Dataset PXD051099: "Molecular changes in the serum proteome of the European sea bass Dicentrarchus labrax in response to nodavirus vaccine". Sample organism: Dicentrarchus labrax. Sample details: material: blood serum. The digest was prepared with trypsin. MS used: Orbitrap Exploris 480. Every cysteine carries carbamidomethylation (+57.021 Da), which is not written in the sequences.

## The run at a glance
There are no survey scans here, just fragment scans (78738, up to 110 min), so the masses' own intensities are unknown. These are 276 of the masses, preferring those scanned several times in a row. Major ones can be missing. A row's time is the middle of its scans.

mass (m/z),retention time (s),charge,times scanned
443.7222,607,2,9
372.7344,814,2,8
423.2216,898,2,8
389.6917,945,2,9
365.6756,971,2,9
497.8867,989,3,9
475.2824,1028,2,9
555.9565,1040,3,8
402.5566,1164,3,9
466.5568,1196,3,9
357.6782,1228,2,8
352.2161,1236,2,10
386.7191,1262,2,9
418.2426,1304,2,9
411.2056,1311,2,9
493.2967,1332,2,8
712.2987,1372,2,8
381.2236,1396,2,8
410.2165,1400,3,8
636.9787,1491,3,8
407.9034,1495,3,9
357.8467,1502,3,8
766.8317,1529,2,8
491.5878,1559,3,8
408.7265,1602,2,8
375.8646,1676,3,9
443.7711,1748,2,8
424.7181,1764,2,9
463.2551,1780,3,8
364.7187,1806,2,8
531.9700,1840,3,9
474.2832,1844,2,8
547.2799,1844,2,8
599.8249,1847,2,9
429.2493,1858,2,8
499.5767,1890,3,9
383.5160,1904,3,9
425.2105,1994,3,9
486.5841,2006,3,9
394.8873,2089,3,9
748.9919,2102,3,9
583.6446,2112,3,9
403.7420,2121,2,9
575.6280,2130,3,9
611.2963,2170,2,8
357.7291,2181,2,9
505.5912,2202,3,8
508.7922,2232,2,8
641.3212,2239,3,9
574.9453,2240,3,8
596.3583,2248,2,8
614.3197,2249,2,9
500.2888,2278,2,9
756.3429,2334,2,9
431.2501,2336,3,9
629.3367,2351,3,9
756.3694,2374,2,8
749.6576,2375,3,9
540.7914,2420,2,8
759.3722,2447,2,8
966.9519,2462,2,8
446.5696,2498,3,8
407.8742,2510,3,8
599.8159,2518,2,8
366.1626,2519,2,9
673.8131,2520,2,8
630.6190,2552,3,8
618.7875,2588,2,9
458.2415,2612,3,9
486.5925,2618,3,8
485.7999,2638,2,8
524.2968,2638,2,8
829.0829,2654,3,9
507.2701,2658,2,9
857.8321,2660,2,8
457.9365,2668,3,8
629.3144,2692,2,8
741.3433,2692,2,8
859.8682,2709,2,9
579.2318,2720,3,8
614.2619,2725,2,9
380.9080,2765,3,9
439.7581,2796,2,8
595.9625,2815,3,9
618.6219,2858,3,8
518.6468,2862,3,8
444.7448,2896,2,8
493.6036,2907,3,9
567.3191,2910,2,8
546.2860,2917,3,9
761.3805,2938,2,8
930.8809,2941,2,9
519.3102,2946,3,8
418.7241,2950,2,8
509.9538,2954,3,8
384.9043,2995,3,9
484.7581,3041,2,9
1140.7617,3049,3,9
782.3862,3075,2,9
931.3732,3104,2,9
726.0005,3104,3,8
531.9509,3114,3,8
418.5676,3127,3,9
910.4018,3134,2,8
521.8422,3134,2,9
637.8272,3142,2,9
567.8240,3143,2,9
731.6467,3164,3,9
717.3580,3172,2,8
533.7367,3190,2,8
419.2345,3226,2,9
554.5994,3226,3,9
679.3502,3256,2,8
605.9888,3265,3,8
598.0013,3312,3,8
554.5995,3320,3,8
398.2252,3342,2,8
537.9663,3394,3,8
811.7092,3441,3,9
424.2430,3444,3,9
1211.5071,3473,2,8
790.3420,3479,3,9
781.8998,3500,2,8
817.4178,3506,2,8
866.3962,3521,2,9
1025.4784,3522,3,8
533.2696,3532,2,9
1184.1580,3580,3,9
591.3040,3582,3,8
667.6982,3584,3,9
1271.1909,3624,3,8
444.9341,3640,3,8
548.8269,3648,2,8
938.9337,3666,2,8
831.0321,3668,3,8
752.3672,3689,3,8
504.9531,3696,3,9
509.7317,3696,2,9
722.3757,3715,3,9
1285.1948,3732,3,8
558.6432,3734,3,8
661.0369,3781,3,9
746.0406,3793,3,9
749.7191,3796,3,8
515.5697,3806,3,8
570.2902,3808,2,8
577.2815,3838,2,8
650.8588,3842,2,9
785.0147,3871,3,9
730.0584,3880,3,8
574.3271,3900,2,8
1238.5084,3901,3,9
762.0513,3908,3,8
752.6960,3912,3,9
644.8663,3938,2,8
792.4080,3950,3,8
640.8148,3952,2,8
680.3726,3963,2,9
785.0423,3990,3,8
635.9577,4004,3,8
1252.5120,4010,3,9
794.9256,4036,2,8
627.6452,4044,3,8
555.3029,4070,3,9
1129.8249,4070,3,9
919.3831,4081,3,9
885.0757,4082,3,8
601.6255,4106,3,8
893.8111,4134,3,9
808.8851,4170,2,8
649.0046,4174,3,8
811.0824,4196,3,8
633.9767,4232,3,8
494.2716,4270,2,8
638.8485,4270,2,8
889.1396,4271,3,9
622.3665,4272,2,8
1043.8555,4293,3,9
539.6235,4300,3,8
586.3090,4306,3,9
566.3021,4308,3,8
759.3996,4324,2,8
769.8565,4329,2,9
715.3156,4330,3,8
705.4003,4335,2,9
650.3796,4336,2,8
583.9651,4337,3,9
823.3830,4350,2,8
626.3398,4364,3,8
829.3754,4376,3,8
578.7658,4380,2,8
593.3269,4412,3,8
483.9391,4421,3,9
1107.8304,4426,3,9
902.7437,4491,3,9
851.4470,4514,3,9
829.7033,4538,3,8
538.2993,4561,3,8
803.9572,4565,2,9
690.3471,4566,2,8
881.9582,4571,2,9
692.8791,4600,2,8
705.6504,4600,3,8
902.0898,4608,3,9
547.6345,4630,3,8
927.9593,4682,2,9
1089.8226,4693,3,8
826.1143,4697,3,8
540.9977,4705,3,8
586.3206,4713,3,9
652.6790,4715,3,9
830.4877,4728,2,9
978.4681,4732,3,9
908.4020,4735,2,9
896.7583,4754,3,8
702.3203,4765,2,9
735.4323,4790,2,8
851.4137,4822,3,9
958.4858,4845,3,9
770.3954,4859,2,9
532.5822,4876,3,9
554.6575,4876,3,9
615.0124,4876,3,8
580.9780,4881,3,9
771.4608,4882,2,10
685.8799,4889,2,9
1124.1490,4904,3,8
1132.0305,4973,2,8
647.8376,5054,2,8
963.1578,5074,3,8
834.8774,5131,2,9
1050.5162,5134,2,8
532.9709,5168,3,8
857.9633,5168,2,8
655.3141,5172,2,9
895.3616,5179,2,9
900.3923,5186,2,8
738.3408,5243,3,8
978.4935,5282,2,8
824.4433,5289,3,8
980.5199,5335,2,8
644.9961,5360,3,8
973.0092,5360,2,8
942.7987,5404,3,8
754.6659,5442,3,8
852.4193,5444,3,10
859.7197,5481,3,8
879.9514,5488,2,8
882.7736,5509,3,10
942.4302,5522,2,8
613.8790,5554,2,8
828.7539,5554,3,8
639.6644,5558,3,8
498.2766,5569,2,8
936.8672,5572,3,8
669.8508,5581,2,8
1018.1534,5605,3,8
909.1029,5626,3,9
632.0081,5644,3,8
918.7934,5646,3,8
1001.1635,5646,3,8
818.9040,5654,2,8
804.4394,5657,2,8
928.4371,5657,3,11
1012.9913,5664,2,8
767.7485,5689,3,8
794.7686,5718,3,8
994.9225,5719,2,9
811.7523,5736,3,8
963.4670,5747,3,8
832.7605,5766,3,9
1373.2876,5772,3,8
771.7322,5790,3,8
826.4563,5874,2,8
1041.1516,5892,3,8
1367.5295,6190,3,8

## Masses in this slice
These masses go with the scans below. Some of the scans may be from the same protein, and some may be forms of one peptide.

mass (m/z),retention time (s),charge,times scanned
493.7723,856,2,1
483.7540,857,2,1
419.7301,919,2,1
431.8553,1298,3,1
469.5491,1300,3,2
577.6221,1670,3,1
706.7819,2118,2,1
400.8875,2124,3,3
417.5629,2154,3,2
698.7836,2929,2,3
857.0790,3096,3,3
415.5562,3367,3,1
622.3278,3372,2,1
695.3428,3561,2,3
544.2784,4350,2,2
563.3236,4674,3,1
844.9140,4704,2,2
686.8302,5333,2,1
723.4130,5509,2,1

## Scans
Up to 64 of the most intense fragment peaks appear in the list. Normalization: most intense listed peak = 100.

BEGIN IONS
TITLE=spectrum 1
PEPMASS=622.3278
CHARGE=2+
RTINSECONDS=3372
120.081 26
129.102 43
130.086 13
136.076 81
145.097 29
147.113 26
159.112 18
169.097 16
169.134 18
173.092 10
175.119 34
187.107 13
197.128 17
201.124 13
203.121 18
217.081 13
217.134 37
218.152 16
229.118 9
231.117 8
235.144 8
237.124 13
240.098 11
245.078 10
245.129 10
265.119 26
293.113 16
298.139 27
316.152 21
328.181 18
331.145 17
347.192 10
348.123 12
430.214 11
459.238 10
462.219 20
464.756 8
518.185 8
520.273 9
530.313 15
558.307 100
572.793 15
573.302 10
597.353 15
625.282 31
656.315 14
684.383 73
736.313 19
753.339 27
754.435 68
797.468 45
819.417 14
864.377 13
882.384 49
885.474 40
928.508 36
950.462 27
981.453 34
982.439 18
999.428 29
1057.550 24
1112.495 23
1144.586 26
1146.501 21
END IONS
Best candidate: VSEMISFFKR
Confidence: confident, 99%
Source protein: C3/C5 convertase (si:ch1073-280e3.1, A0A8P4GG53)
Interpreted peaks:
y5: 684.383
y6: 797.468
y7: 928.508
y1: 175.119
b3-H2O: 298.139
imm(F): 120.081
y9: 1144.586
y8: 1057.550
b3: 316.152
a2: 159.112
b2-H2O: 169.097
y9²⁺: 572.793
y4: 597.353
b2: 187.107
int. SEM: 348.123
y8-H2O²⁺: 520.273
y7²⁺: 464.756

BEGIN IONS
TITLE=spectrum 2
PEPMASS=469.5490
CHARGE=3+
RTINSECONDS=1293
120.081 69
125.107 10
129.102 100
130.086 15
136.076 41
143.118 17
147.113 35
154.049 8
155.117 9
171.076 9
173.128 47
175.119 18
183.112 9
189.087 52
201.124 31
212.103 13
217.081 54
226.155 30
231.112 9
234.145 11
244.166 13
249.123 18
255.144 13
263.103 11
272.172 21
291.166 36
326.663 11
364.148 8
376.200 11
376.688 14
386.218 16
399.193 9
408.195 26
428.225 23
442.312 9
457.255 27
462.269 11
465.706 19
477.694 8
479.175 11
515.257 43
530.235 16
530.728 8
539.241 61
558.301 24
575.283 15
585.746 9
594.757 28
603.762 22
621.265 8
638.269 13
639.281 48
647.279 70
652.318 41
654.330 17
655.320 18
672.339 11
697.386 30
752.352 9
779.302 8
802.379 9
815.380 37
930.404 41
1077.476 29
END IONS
Best candidate: LSEFDYHSHGSK
Confidence: confident, 99%
Source protein: C3/C5 convertase (si:ch1073-280e3.1, A0A8P4GG53)
Interpreted peaks:
y1-H2O: 129.102
y11²⁺: 647.279
imm(F): 120.081
y9²⁺: 539.241
int. SE: 217.081
int. SE-CO: 189.087
a2: 173.128
y5: 515.257
y8: 930.404
imm(Y): 136.076
y6: 652.318
y7: 815.380
y3: 291.166
y1: 147.113
b2: 201.124
y9: 1077.476
y10-H2O²⁺: 594.757
y7²⁺: 408.195
y4: 428.225
y10²⁺: 603.762
y8²⁺: 465.706
y9-H2O²⁺: 530.235
y1-NH3: 130.086
y11-H2O²⁺: 638.269
y2: 234.145
y6²⁺: 326.663
int. FD: 263.103
int. SEFD: 479.175
b2-H2O: 183.112
y7-H2O²⁺: 399.193
y9-NH3²⁺: 530.728
int. SEF: 364.148

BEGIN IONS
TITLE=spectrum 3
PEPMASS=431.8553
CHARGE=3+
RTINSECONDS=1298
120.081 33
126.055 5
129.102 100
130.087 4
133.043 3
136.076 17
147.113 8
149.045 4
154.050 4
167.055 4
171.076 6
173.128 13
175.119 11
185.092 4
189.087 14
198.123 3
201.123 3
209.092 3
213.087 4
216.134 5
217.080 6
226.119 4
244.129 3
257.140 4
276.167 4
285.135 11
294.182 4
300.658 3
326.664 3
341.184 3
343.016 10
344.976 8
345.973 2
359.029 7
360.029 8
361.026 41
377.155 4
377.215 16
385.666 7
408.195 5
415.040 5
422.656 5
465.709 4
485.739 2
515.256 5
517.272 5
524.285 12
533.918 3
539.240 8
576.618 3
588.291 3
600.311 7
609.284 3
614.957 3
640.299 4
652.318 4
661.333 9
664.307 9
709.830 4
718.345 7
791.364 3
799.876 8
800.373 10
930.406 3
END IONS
Relative to scan 2, the neutral mass is about 113.08 Da lighter. Recurring here: that scan's y1, y5, y6, y6²⁺, y7²⁺, y8, y8²⁺ and y9²⁺.
Best candidate: SEFDYHSHGSK
Confidence: fairly confident, 90%
Source protein: C3/C5 convertase (si:ch1073-280e3.1, A0A8P4GG53)
Interpreted peaks:
y1-H2O: 129.102
imm(F): 120.081
imm(Y): 136.076
a2: 189.087
y9²⁺: 539.240
y1: 147.113
b2: 217.080
y7²⁺: 408.195
y5: 515.256
y2-H2O: 216.134
y6: 652.318
y1-NH3: 130.087
y8²⁺: 465.709
y8: 930.406
y6²⁺: 326.664

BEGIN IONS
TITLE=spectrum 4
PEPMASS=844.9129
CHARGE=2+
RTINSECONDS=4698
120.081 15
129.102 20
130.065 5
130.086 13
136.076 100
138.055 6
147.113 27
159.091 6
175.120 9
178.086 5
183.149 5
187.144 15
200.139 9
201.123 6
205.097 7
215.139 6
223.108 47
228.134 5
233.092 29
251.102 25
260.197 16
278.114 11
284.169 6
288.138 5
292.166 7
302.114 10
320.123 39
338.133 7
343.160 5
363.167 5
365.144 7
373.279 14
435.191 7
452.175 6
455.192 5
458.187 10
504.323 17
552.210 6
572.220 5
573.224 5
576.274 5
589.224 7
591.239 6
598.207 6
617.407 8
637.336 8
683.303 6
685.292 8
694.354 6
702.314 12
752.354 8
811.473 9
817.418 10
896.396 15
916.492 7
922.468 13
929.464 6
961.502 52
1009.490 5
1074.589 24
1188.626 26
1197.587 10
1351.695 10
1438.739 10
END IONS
Best candidate: YSSYNIDNDIMLIK
Confidence: confident, 99%
Source protein: trypsin (A0A8C4D7U5)
Interpreted peaks:
imm(Y): 136.076
y8: 961.502
a2: 223.108
b3-H2O: 320.123
b2-H2O: 233.092
y1: 147.113
y10: 1188.626
b2: 251.102
y9: 1074.589
y1-H2O: 129.102
y4: 504.323
y2: 260.197
y3: 373.279
y1-NH3: 130.086
int. YN: 278.114
int. IDND: 458.187
y12: 1438.739
y11: 1351.695
int. NI-CO: 200.139
y5: 617.407
int. SYN: 365.144
b3: 338.133
int. SSYN: 452.175
b5-NH3: 598.207
int. NID: 343.160
int. NI: 228.134

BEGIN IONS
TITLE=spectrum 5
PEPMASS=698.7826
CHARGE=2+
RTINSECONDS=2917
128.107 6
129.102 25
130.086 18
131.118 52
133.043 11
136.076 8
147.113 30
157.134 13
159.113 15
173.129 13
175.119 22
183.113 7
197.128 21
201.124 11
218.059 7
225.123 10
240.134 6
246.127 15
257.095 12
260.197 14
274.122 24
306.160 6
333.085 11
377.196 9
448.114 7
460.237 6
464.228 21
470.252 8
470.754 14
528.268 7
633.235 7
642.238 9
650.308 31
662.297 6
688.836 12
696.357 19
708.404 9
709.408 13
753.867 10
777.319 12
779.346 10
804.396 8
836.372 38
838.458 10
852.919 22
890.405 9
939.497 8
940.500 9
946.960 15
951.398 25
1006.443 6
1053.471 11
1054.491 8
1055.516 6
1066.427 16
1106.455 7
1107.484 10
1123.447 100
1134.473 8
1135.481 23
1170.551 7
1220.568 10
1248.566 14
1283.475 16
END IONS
Best candidate: LCGDDGEWSAMR
Confidence: confident, 99%
Source protein: C3/C5 convertase (si:ch1073-280e3.1, A0A8P4GG53)
Interpreted peaks:
y10: 1123.447
y7: 836.372
y5: 650.308
y8: 951.398
b2: 274.122
y1: 175.119
y4: 464.228
y11: 1283.475
y9: 1066.427
a2: 246.127
imm(C(cam)): 133.043
int. CGD: 333.085
y6: 779.346
y11²⁺: 642.238
y3: 377.196
int. CGDD: 448.114
y11-H2O²⁺: 633.235
y2: 306.160

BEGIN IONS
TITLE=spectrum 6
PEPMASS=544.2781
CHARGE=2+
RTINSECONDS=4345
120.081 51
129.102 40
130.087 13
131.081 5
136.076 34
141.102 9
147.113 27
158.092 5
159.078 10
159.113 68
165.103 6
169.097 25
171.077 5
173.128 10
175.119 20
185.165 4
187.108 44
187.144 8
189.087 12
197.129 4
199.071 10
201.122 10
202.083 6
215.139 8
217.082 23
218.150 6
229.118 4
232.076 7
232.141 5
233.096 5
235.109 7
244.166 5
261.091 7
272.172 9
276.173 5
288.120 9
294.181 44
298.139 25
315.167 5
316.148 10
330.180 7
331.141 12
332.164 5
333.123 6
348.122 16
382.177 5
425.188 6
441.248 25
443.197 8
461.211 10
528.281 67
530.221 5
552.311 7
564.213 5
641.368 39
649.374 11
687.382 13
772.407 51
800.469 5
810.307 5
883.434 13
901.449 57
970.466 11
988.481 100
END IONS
Relative to scan 1, this peptide measures about 156.10 Da lighter. Recurring here: that scan's b2 and b3. Shifted by that mass: scan 1's y4 to 441.248 (y3 here), y5 to 528.281 (y4 here), y6 to 641.368 (y5 here), y7 to 772.407 (y6 here), y8 to 901.449 (y7 here).
Best candidate: VSEMISFFK
Confidence: confident, 99%
Source protein: C3/C5 convertase (si:ch1073-280e3.1, A0A8P4GG53)
Interpreted peaks:
y8: 988.481
a2: 159.113
y4: 528.281
y7: 901.449
imm(F): 120.081
y6: 772.407
b2: 187.108
y2: 294.181
y1-H2O: 129.102
y5: 641.368
y1: 147.113
b2-H2O: 169.097
b3-H2O: 298.139
y3: 441.248
int. SE: 217.082
int. SEM: 348.122
y1-NH3: 130.087
y7-H2O: 883.434
int. SE-CO: 189.087
y8-H2O: 970.466
b3: 316.148
int. IS: 201.122
int. SE-H2O: 199.071
int. IS-CO: 173.128
int. SF: 235.109
int. EM: 261.091
int. EM-CO: 233.096
int. SFF: 382.177
int. MIS: 332.164
y2-H2O: 276.173

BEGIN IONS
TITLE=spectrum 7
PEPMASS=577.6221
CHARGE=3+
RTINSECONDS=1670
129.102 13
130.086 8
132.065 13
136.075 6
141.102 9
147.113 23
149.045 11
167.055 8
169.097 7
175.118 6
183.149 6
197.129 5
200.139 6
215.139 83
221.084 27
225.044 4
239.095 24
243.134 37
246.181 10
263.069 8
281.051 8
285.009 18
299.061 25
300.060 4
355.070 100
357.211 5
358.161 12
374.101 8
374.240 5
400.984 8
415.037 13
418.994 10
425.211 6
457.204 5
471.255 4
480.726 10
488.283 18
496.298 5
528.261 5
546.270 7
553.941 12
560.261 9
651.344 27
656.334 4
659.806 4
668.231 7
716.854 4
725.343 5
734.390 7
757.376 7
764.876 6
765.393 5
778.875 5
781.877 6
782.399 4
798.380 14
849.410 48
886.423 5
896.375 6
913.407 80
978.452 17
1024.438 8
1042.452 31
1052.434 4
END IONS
Best candidate: none found
Seems to contain ions of: LEDM(+15.99)YNQVK (2+, m/z 578.27): y1 147.113, b2 243.134, y2 246.181, b3 358.161, y3 374.240, y4 488.283, y5 651.344, y6 798.380, y7 913.407, y8 1042.452

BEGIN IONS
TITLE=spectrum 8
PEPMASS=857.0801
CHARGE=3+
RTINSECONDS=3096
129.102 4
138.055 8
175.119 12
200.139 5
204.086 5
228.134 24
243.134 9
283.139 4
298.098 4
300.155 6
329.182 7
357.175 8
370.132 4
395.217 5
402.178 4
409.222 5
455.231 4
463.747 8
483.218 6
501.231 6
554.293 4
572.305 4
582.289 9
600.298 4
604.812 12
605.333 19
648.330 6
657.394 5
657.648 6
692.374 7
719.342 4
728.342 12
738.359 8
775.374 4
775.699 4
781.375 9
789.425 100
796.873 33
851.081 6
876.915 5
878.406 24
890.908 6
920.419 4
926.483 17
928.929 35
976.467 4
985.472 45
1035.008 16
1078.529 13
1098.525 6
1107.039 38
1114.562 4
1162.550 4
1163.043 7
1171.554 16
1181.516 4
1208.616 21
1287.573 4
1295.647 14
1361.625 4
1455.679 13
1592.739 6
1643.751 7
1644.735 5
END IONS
Best candidate: GGLEGSVLTYHCSPGQHPSPVSFR
Confidence: confident, 99%
Source protein: C3/C5 convertase (si:ch1073-280e3.1, A0A8P4GG53)
Interpreted peaks:
y7: 789.425
y17²⁺: 985.472
y20²⁺: 1107.039
y16²⁺: 928.929
y14²⁺: 796.873
b3: 228.134
y15²⁺: 878.406
y11: 1208.616
y8: 926.483
y21²⁺: 1171.554
y18²⁺: 1035.008
y12: 1295.647
y13: 1455.679
y19²⁺: 1078.529
y1: 175.119
y13²⁺: 728.342
y11²⁺: 604.812
int. LE: 243.134
y21³⁺: 781.375
b7-H2O: 582.289
y8²⁺: 463.747
b4: 357.175
a4: 329.182
y6: 692.374
y21-NH3²⁺: 1163.043
b16: 1643.751
y20-NH3²⁺: 1098.525
precursor-H2O³⁺: 851.081
b17²⁺: 890.908
y12²⁺: 648.330
b6-H2O: 483.218
b6: 501.231
int. GLE: 300.155
y14: 1592.739
a3: 200.139
y3: 409.222
y7²⁺: 395.217
y17-H2O²⁺: 976.467
y16-NH3²⁺: 920.419
y21-H2O²⁺: 1162.550
b7: 600.298
int. TYH: 402.178
y8-NH3²⁺: 455.231
b13: 1361.625
y13-H2O²⁺: 719.342
int. PGQ: 283.139
a7: 572.305
int. HC: 298.098
b11: 1114.562

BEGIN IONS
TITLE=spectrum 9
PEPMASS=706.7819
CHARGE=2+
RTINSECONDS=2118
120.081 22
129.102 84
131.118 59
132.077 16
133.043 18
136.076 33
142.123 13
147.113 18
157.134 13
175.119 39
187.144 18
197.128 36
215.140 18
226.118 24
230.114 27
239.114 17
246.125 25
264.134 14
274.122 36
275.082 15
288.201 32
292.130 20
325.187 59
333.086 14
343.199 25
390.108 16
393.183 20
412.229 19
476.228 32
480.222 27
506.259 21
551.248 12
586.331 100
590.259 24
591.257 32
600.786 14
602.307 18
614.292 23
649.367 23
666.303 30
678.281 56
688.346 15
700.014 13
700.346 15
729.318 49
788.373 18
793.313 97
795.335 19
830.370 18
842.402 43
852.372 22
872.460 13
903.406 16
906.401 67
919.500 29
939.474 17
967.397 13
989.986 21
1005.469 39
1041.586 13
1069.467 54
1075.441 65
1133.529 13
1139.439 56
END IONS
Compared with scan 5, the neutral mass is about 16.00 Da heavier. The peaks in common include that scan's b2 and y1. Shifted by that mass: scan 5's y4 to 480.222, y5 to 666.303, y6 to 795.335, y7 to 852.372, y8 to 967.397.
Best candidate: LCGDDGEWSAM(+15.99)R
Confidence: fairly confident, 90%
Source protein: C3/C5 convertase (si:ch1073-280e3.1, A0A8P4GG53)
Interpreted peaks:
y10-CH4SO: 1075.441
y10: 1139.439
y1: 175.119
b2: 274.122
y5: 666.303
y4: 480.222
a2: 246.125
y7: 852.372
y6: 795.335
y5-CH4SO: 602.307
y7-CH4SO: 788.373
imm(C(cam)): 133.043
y8: 967.397

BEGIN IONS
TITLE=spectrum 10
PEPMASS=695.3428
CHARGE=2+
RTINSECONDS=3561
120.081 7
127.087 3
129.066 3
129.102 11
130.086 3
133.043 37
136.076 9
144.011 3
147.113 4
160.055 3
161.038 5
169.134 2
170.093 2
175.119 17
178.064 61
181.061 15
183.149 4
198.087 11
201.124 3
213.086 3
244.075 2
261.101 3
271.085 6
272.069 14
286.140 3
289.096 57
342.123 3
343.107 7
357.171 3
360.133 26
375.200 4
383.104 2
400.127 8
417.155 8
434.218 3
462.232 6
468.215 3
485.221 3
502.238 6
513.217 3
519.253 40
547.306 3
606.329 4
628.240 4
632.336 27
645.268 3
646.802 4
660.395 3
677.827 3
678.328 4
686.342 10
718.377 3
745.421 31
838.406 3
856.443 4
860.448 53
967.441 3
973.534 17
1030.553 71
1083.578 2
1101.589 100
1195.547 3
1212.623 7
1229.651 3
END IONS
Best candidate: CQAGLDLLGSAER
Confidence: confident, 99%
Source protein: C3/C5 convertase (si:ch1073-280e3.1, A0A8P4GG53)
Interpreted peaks:
y11: 1101.589
y10: 1030.553
b2: 289.096
y8: 860.448
y5: 519.253
a1: 133.043
y7: 745.421
y6: 632.336
b3: 360.133
y1: 175.119
y9: 973.534
b2-NH3: 272.069
precursor-H2O²⁺: 686.342
b4: 417.155
b4-NH3: 400.127
b3-NH3: 343.107
y12-NH3: 1212.623
b2-H2O: 271.085
y4: 462.232
b6-NH3: 628.240
y3: 375.200
y12-H2O²⁺: 606.329
int. AG: 129.066
a2: 261.101
y12: 1229.651
b3-H2O: 342.123
int. GLD: 286.140
b6: 645.268
b5-NH3: 513.217
y11-H2O: 1083.578

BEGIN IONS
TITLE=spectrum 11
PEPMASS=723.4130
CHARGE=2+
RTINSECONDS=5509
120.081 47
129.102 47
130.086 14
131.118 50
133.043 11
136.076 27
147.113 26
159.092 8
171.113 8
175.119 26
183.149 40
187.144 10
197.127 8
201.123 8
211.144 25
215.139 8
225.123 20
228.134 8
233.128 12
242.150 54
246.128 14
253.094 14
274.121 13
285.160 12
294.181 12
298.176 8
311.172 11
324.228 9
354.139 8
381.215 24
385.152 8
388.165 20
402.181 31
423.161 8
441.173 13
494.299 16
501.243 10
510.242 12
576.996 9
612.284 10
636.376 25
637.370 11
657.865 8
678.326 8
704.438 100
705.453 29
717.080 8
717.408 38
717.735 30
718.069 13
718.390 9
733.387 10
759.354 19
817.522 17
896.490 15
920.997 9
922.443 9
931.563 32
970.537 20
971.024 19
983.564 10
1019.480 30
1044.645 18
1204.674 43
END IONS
Best candidate: LQCLNIPILSFK
Confidence: confident, 99%
Source protein: trypsin (A0A8C4D7U5)
Interpreted peaks:
y6: 704.438
b2: 242.150
y1-H2O: 129.102
imm(F): 120.081
y10: 1204.674
y8: 931.563
b3: 402.181
y1: 147.113
y3: 381.215
int. CLN: 388.165
b2-NH3: 225.123
y9: 1044.645
y7: 817.522
y4: 494.299
y1-NH3: 130.086
y2: 294.181
imm(C(cam)): 133.043
b5-NH3: 612.284
int. IPI: 324.228
y11-H2O²⁺: 657.865
b3-NH3: 385.152

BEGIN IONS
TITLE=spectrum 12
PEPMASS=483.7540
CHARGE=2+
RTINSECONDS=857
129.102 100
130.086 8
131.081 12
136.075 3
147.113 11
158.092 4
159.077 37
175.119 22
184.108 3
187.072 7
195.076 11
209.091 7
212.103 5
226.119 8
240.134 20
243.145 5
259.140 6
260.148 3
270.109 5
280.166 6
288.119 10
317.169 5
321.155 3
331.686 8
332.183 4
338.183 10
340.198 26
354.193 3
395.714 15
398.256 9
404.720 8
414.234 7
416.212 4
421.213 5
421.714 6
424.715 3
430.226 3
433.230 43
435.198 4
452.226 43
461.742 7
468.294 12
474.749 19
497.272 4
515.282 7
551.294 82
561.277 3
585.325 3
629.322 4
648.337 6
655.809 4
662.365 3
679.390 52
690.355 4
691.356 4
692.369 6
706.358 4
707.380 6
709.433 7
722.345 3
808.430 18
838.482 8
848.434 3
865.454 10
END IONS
Best candidate: TGEKVNYR
Confidence: confident, 99%
Source protein: C3/C5 convertase (si:ch1073-280e3.1, A0A8P4GG53)
Interpreted peaks:
y4: 551.294
y5: 679.390
y7²⁺: 433.230
y3: 452.226
b2: 159.077
y5²⁺: 340.198
y1: 175.119
precursor-H2O²⁺: 474.749
y6: 808.430
y6-H2O²⁺: 395.714
a2: 131.081
y7: 865.454
b3: 288.119
y2: 338.183
y6²⁺: 404.720
y5-NH3²⁺: 331.686
int. GEKV: 414.234
int. GE: 187.072
b5: 515.282
b3-H2O: 270.109
y1-NH3: 158.092
b5-H2O: 497.272
b4: 416.212
y3-NH3: 435.198
b6: 629.322
imm(Y): 136.075
y7-NH3: 848.434
y5-NH3: 662.365
y7-NH3²⁺: 424.715
y2-NH3: 321.155

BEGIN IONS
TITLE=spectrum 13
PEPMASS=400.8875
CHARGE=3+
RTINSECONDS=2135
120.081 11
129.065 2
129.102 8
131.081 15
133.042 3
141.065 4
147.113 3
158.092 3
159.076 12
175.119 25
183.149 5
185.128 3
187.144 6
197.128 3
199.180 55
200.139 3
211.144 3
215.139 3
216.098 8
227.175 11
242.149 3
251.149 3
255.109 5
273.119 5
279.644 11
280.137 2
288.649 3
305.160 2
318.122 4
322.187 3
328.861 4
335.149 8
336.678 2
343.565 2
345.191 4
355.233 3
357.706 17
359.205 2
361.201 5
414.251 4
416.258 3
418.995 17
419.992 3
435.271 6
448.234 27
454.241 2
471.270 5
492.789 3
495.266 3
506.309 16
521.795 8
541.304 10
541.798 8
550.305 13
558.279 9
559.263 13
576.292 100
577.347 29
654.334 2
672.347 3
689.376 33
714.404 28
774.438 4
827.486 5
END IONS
Best candidate: TGTNLHAALFR
Confidence: confident, 99%
Source protein: C3/C5 convertase (si:ch1073-280e3.1, A0A8P4GG53)
Interpreted peaks:
y5: 577.347
y6: 714.404
y1: 175.119
y6²⁺: 357.706
y4: 506.309
a2: 131.081
y10²⁺: 550.305
b2: 159.076
imm(F): 120.081
y10-H2O²⁺: 541.304
y9²⁺: 521.795
y3: 435.271
int. GTN-H2O: 255.109
y7: 827.486
y8²⁺: 471.270
int. GTN: 273.119
y7²⁺: 414.251
b2-H2O: 141.065
y2: 322.187
y1-NH3: 158.092
y2-NH3: 305.160

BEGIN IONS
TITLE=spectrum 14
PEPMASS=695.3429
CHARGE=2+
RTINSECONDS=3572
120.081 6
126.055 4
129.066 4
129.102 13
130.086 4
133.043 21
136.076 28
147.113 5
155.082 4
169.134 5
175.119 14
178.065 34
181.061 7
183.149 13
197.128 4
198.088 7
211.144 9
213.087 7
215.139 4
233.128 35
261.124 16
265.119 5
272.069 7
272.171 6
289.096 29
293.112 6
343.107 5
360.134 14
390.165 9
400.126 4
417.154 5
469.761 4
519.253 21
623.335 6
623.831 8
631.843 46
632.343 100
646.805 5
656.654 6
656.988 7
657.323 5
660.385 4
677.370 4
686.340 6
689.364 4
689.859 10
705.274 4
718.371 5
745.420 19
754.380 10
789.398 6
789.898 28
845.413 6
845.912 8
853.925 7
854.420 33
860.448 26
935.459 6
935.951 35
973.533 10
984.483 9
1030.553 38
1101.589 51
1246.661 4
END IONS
Same precursor as scan 10 and at about the same time. Recurring here: scan 10's b4, y1, y5, y7, y8, y9, y10 and y11.
Best candidate: CQAGLDLLGSAER
Confidence: confident, 99%
Source protein: C3/C5 convertase (si:ch1073-280e3.1, A0A8P4GG53)
Interpreted peaks:
y11: 1101.589
y10: 1030.553
b2: 289.096
y8: 860.448
a1: 133.043
y5: 519.253
y7: 745.420
y1: 175.119
b3: 360.134
y9: 973.533
b2-NH3: 272.069
precursor-H2O²⁺: 686.340
b4: 417.154
b3-NH3: 343.107
b4-NH3: 400.126
int. AG: 129.066

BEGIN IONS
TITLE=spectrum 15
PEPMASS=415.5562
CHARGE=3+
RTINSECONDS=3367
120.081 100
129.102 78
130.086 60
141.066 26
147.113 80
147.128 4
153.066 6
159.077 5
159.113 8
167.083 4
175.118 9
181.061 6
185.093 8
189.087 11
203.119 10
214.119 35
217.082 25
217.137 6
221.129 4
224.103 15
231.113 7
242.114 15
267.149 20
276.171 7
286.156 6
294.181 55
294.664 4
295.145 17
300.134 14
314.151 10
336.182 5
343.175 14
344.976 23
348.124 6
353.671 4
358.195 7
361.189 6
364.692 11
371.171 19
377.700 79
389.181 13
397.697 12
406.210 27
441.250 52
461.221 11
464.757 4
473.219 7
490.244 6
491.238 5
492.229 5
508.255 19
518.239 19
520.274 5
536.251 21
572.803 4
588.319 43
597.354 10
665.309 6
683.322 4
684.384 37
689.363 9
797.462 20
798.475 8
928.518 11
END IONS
Best candidate: VSEMISFFKR isolated at M+1
Confidence: leaning, 80%
Source protein: C3/C5 convertase (si:ch1073-280e3.1, A0A8P4GG53), if the peptide is right
Interpreted peaks:
imm(F): 120.081
y5: 684.384
y6: 797.462
y7: 928.518
y4: 597.354
y1: 175.118
a2: 159.113
y8-H2O²⁺: 520.274
y7²⁺: 464.757
y9²⁺: 572.803

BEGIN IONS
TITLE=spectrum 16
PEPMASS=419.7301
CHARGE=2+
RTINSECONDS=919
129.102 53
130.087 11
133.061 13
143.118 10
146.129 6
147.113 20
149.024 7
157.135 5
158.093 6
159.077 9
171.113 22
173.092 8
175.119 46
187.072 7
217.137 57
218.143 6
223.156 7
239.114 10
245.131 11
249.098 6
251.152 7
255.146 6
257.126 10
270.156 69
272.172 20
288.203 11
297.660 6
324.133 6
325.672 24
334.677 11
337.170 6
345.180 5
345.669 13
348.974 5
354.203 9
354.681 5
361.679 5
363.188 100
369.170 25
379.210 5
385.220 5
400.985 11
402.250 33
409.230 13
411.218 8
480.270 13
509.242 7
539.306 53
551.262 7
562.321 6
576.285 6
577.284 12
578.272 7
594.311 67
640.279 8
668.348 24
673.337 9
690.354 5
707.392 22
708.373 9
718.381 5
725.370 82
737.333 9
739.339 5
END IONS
Best candidate: LGEHNIR
Confidence: confident, 99%
Source protein: trypsin (A0A8C4D7U5)
Interpreted peaks:
y6²⁺: 363.188
y6: 725.370
y4²⁺: 270.156
y4: 539.306
y1: 175.119
y3: 402.250
y5: 668.348
y5-H2O²⁺: 325.672
b2: 171.113
y2: 288.203
y5²⁺: 334.677
a2: 143.118
int. GE-CO: 159.077
precursor-NH3²⁺: 411.218
b5: 551.262
int. GE: 187.072
int. GEH: 324.133
y1-NH3: 158.093
y3-NH3: 385.220
Likely co-fragmented peptide: MLNAHPR (2+, m/z 419.72): b2 245.131, y2 272.172, y3 409.230, y4 480.270, y5 594.311, y6 707.392

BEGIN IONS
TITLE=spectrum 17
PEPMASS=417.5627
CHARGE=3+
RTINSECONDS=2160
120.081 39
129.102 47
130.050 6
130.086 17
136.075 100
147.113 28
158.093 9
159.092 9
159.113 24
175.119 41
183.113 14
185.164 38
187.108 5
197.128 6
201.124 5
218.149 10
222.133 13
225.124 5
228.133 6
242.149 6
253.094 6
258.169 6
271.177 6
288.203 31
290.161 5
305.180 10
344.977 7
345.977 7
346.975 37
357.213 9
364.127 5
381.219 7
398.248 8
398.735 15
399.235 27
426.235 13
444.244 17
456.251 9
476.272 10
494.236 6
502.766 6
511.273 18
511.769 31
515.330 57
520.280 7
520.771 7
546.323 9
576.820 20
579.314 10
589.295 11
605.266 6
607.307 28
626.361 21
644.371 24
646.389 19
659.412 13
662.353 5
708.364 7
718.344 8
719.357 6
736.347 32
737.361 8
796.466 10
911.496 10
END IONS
Best candidate: KLDSYEVQLR
Confidence: confident, 99%
Source protein: C3/C5 convertase (si:ch1073-280e3.1, A0A8P4GG53)
Interpreted peaks:
imm(Y): 136.075
y4: 515.330
y1: 175.119
b6: 736.347
y2: 288.203
b5: 607.307
y3-NH3: 399.235
y5: 644.371
y5-H2O: 626.361
b4: 444.244
b4-H2O: 426.235
b5-H2O: 589.295
a5: 579.314
b3: 357.213
y1-NH3: 158.093
y3-H2O: 398.248
b6-H2O: 718.344
y2-NH3: 271.177
int. VQ: 228.133
int. QL: 242.149
y4²⁺: 258.169
Likely co-fragmented peptide: VLQDHLQLSAK (3+, m/z 417.91): y1 147.113, y2 218.149, y3 305.180, y5 546.323, y6 659.412, y7 796.466, y8 911.496

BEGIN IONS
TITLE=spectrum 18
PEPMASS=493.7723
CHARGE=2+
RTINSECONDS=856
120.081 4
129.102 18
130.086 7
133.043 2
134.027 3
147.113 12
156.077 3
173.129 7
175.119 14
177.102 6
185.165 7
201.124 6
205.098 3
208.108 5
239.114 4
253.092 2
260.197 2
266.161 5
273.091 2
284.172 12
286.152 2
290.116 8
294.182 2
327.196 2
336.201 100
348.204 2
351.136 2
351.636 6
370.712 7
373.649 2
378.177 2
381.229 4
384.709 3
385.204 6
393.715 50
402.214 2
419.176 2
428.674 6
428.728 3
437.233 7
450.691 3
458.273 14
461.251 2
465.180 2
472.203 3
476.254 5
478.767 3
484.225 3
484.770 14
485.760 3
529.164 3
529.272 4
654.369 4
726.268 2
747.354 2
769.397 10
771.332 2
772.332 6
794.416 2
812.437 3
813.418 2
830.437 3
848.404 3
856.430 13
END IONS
Best candidate: LSN(+0.98)GRPVSR
Confidence: confident, 99%
Source protein: C3/C5 convertase (si:ch1073-280e3.1, A0A8P4GG53)
Interpreted peaks:
y6²⁺: 336.201
y7²⁺: 393.715
y1: 175.119
y4: 458.273
precursor-H2O²⁺: 484.770
y8-NH3: 856.430
y7-NH3: 769.397
y8²⁺: 437.233
a2: 173.129
y7-NH3²⁺: 385.204
b2: 201.124
b5: 529.272
y6-NH3: 654.369
y7-H2O²⁺: 384.709
y6-H2O²⁺: 327.196
b8-H2O: 794.416

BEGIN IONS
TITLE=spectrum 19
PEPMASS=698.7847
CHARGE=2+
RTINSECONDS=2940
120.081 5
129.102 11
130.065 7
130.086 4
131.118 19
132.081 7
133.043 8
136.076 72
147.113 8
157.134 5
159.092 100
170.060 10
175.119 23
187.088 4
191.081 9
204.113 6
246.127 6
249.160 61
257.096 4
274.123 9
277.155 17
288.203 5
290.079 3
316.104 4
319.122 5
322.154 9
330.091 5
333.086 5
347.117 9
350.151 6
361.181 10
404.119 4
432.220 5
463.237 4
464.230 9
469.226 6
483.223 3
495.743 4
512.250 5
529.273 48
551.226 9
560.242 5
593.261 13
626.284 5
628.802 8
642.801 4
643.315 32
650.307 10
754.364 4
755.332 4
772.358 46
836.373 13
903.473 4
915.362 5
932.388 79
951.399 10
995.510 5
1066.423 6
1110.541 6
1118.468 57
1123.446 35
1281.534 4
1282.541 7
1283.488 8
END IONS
Same precursor as scan 5 and at about the same time. The peaks in common include that scan's y1, y4, y5, y7, y8, y9, y10 and y11.
Best candidate: LCGDDGEWSAMR
Confidence: confident, 99%
Source protein: C3/C5 convertase (si:ch1073-280e3.1, A0A8P4GG53)
Interpreted peaks:
imm(W): 159.092
y10: 1123.446
y1: 175.119
y7: 836.373
y5: 650.307
y8: 951.399
b2: 274.123
y4: 464.230
imm(C(cam)): 133.043
y11: 1283.488
a2: 246.127
y9: 1066.423
int. CGD: 333.086
Likely co-fragmented peptide: LYWCENPAGER (2+, m/z 697.81): b2 277.155, y3 361.181, y4 432.220, b3 463.237, y5 529.273, y6 643.315, y7 772.358, y8 932.388, y9 1118.468, y10 1281.534

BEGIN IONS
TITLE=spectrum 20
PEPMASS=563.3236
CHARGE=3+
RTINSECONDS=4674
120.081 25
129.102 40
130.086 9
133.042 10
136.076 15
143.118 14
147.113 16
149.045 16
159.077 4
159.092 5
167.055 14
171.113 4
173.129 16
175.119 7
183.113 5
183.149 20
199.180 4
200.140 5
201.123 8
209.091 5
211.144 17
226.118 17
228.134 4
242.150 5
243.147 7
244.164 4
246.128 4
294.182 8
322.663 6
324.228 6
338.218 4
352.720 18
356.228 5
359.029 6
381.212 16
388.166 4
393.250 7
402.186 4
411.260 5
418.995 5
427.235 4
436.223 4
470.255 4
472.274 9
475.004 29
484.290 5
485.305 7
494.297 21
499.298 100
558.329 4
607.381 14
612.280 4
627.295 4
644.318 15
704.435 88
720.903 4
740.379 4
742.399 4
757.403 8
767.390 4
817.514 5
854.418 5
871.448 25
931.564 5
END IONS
Against scan 11, the neutral mass is about 242.14 Da heavier. The peaks in common include that scan's y1, y2, y3, y4, y6, y7 and y8. Shifted by that mass: scan 11's b2 to 484.290 (b4 here), b3 to 644.318 (b5 here).
Best candidate: NKLQCLNIPILSFK
Confidence: confident, 99%
Source protein: trypsin (A0A8C4D7U5)
Interpreted peaks:
y6: 704.435
y1-H2O: 129.102
b7: 871.448
imm(F): 120.081
y4: 494.297
int. IP-CO: 183.149
y6²⁺: 352.720
int. IP: 211.144
b2-NH3: 226.118
y1: 147.113
int. LS-CO: 173.129
y3: 381.212
b5: 644.318
y5: 607.381
imm(C(cam)): 133.042
y1-NH3: 130.086
b6: 757.403
y2: 294.182
int. LS: 201.123
b2: 243.147
b5²⁺: 322.663
int. IPI: 324.228
y7: 817.514
b4: 484.290
int. LQ: 242.150
int. LN-CO: 200.140
b3: 356.228
b7-NH3: 854.418
int. PILS: 411.260
int. LS-H2O: 183.113
y8: 931.564
b6-NH3: 740.379
int. CLN: 388.166
b3-H2O: 338.218
int. LN: 228.134
b5-NH3: 627.295
b7²⁺: 436.223
int. PILSF: 558.329

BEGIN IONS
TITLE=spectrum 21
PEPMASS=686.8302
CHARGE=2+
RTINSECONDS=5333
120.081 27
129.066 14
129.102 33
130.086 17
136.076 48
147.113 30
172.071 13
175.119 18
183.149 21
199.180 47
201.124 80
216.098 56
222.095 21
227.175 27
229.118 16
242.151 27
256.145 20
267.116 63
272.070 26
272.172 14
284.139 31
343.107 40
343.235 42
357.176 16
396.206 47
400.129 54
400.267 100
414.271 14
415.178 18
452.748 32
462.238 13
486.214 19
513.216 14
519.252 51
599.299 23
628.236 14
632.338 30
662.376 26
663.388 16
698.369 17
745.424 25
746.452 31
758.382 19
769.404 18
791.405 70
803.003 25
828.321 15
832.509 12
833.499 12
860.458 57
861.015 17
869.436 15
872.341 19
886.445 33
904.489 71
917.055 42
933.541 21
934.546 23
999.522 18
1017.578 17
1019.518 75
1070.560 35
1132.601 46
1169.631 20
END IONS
Compared with scan 10, this peptide measures about 17.03 Da lighter. Recurring here: scan 10's y1, y5, y6 and y7. Moved by the same mass: scan 10's b2 to 272.070, b3 to 343.107, b4 to 400.129, b6 to 628.236.
Best candidate: CQ(-17.03)AGLDLLGSAER
Confidence: leaning, 75%
Source protein: C3/C5 convertase (si:ch1073-280e3.1, A0A8P4GG53), if the peptide is right
Interpreted peaks:
b4: 400.129
y5: 519.252
b3: 343.107
y6: 632.338
b2: 272.070
y7: 745.424
y1: 175.119
b6: 628.236
b5: 513.216

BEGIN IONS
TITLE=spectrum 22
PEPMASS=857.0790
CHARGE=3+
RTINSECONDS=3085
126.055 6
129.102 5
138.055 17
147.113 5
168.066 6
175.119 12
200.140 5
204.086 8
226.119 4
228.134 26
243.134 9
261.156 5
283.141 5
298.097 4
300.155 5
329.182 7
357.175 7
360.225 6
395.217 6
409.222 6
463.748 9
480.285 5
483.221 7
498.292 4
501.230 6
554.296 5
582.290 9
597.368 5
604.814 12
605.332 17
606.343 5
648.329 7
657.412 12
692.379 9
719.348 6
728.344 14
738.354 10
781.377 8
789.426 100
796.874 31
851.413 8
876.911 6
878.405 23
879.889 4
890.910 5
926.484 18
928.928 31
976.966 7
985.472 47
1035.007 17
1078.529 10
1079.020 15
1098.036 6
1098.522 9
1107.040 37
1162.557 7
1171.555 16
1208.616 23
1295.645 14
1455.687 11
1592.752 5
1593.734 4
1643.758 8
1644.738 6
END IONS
Same precursor as scan 8 and at about the same time. Shared peaks include that scan's y15²⁺, y16²⁺, y17²⁺, y18²⁺, y19²⁺, y20²⁺, y21²⁺ and y21³⁺.
Best candidate: GGLEGSVLTYHCSPGQHPSPVSFR
Confidence: confident, 99%
Source protein: C3/C5 convertase (si:ch1073-280e3.1, A0A8P4GG53)
Interpreted peaks:
y7: 789.426
y17²⁺: 985.472
y20²⁺: 1107.040
y14²⁺: 796.874
y16²⁺: 928.928
b3: 228.134
y11: 1208.616
y15²⁺: 878.405
y8: 926.484
y18²⁺: 1035.007
y21²⁺: 1171.555
y13²⁺: 728.344
y12: 1295.645
y1: 175.119
y11²⁺: 604.814
y13: 1455.687
y19²⁺: 1078.529
b7-H2O: 582.290
y20-NH3²⁺: 1098.522
y6: 692.379
int. LE: 243.134
y8²⁺: 463.748
y21³⁺: 781.377
precursor-NH3³⁺: 851.413
b16: 1643.758
y12²⁺: 648.329
y21-H2O²⁺: 1162.557
b4: 357.175
b6-H2O: 483.221
a4: 329.182
y17-NH3²⁺: 976.966
y13-H2O²⁺: 719.348
y3: 409.222
y7²⁺: 395.217
b6: 501.230
y20-H2O²⁺: 1098.036
b17²⁺: 890.910
y14: 1592.752
int. GLE: 300.155
int. PGQ: 283.141
a3: 200.140
int. HC: 298.097

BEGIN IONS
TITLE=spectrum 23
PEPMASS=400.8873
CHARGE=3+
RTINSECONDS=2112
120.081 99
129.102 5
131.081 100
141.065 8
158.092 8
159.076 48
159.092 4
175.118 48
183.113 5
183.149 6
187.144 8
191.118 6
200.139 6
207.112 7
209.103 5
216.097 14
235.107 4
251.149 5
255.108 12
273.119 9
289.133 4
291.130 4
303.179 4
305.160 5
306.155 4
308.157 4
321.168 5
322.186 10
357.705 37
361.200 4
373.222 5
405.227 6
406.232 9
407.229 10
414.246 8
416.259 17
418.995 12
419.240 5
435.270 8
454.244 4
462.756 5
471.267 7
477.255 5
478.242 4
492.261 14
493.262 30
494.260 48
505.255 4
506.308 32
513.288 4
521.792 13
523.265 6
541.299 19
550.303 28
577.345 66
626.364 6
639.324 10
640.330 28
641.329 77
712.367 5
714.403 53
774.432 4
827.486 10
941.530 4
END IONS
Same precursor as scan 13 and at about the same time. Recurring here: scan 13's y5, y6, y6²⁺, y7, y7²⁺, y8²⁺, y9²⁺ and y10²⁺.
Best candidate: TGTNLHAALFR
Confidence: confident, 99%
Source protein: C3/C5 convertase (si:ch1073-280e3.1, A0A8P4GG53)
Interpreted peaks:
a2: 131.081
imm(F): 120.081
y5: 577.345
y6: 714.403
y1: 175.118
b2: 159.076
y6²⁺: 357.705
y4: 506.308
y10²⁺: 550.303
y10-H2O²⁺: 541.299
int. TN: 216.097
y9²⁺: 521.792
int. GTN-H2O: 255.108
y7: 827.486
y2: 322.186
int. GTN: 273.119
b2-H2O: 141.065
y3: 435.270
y7²⁺: 414.246
y1-NH3: 158.092
y8²⁺: 471.267
y2-NH3: 305.160
int. HA: 209.103
y8-NH3²⁺: 462.756
int. LH: 251.149
b10-NH3²⁺: 505.255
y8: 941.530

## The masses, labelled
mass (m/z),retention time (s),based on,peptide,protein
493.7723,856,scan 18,LSN(+0.98)GRPVSR,C3/C5 convertase (A0A8P4GG53)
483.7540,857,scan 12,TGEKVNYR,C3/C5 convertase (A0A8P4GG53)
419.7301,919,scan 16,LGEHNIR,trypsin (A0A8C4D7U5)
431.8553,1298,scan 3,SEFDYHSHGSK,C3/C5 convertase (A0A8P4GG53)
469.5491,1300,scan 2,LSEFDYHSHGSK,C3/C5 convertase (A0A8P4GG53)
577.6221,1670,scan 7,not assigned,-
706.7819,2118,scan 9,LCGDDGEWSAM(+15.99)R,C3/C5 convertase (A0A8P4GG53)
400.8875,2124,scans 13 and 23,TGTNLHAALFR,C3/C5 convertase (A0A8P4GG53)
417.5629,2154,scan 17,KLDSYEVQLR,C3/C5 convertase (A0A8P4GG53)
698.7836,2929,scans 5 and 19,LCGDDGEWSAMR,C3/C5 convertase (A0A8P4GG53)
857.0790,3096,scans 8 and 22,GGLEGSVLTYHCSPGQHPSPVSFR,C3/C5 convertase (A0A8P4GG53)
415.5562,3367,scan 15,VSEMISFFKR isolated at M+1 (uncertain),"C3/C5 convertase (A0A8P4GG53), if the peptide is right"
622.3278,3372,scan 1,VSEMISFFKR,C3/C5 convertase (A0A8P4GG53)
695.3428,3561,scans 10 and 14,CQAGLDLLGSAER,C3/C5 convertase (A0A8P4GG53)
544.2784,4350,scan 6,VSEMISFFK,C3/C5 convertase (A0A8P4GG53)
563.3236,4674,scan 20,NKLQCLNIPILSFK,trypsin (A0A8C4D7U5)
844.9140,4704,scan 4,YSSYNIDNDIMLIK,trypsin (A0A8C4D7U5)
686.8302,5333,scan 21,CQ(-17.03)AGLDLLGSAER (uncertain),"C3/C5 convertase (A0A8P4GG53), if the peptide is right"
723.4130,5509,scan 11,LQCLNIPILSFK,trypsin (A0A8C4D7U5)

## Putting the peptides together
- Scans 1, 2, 3, 5, 6, 8, 9, 10, 12, 13, 14, 17, 18, 19, 22 and 23: 11 peptides of C3/C5 convertase (si:ch1073-280e3.1, A0A8P4GG53). These scans cover residues 56-100, 188-208, 305-314 and 346-378 of its 782 residues. Scans 15 and 21 may belong here too.
- Scans 4, 11, 16 and 20: 4 peptides of trypsin (A0A8C4D7U5). These scans cover residues 70-76, 96-109 and 152-165 of its 241 residues.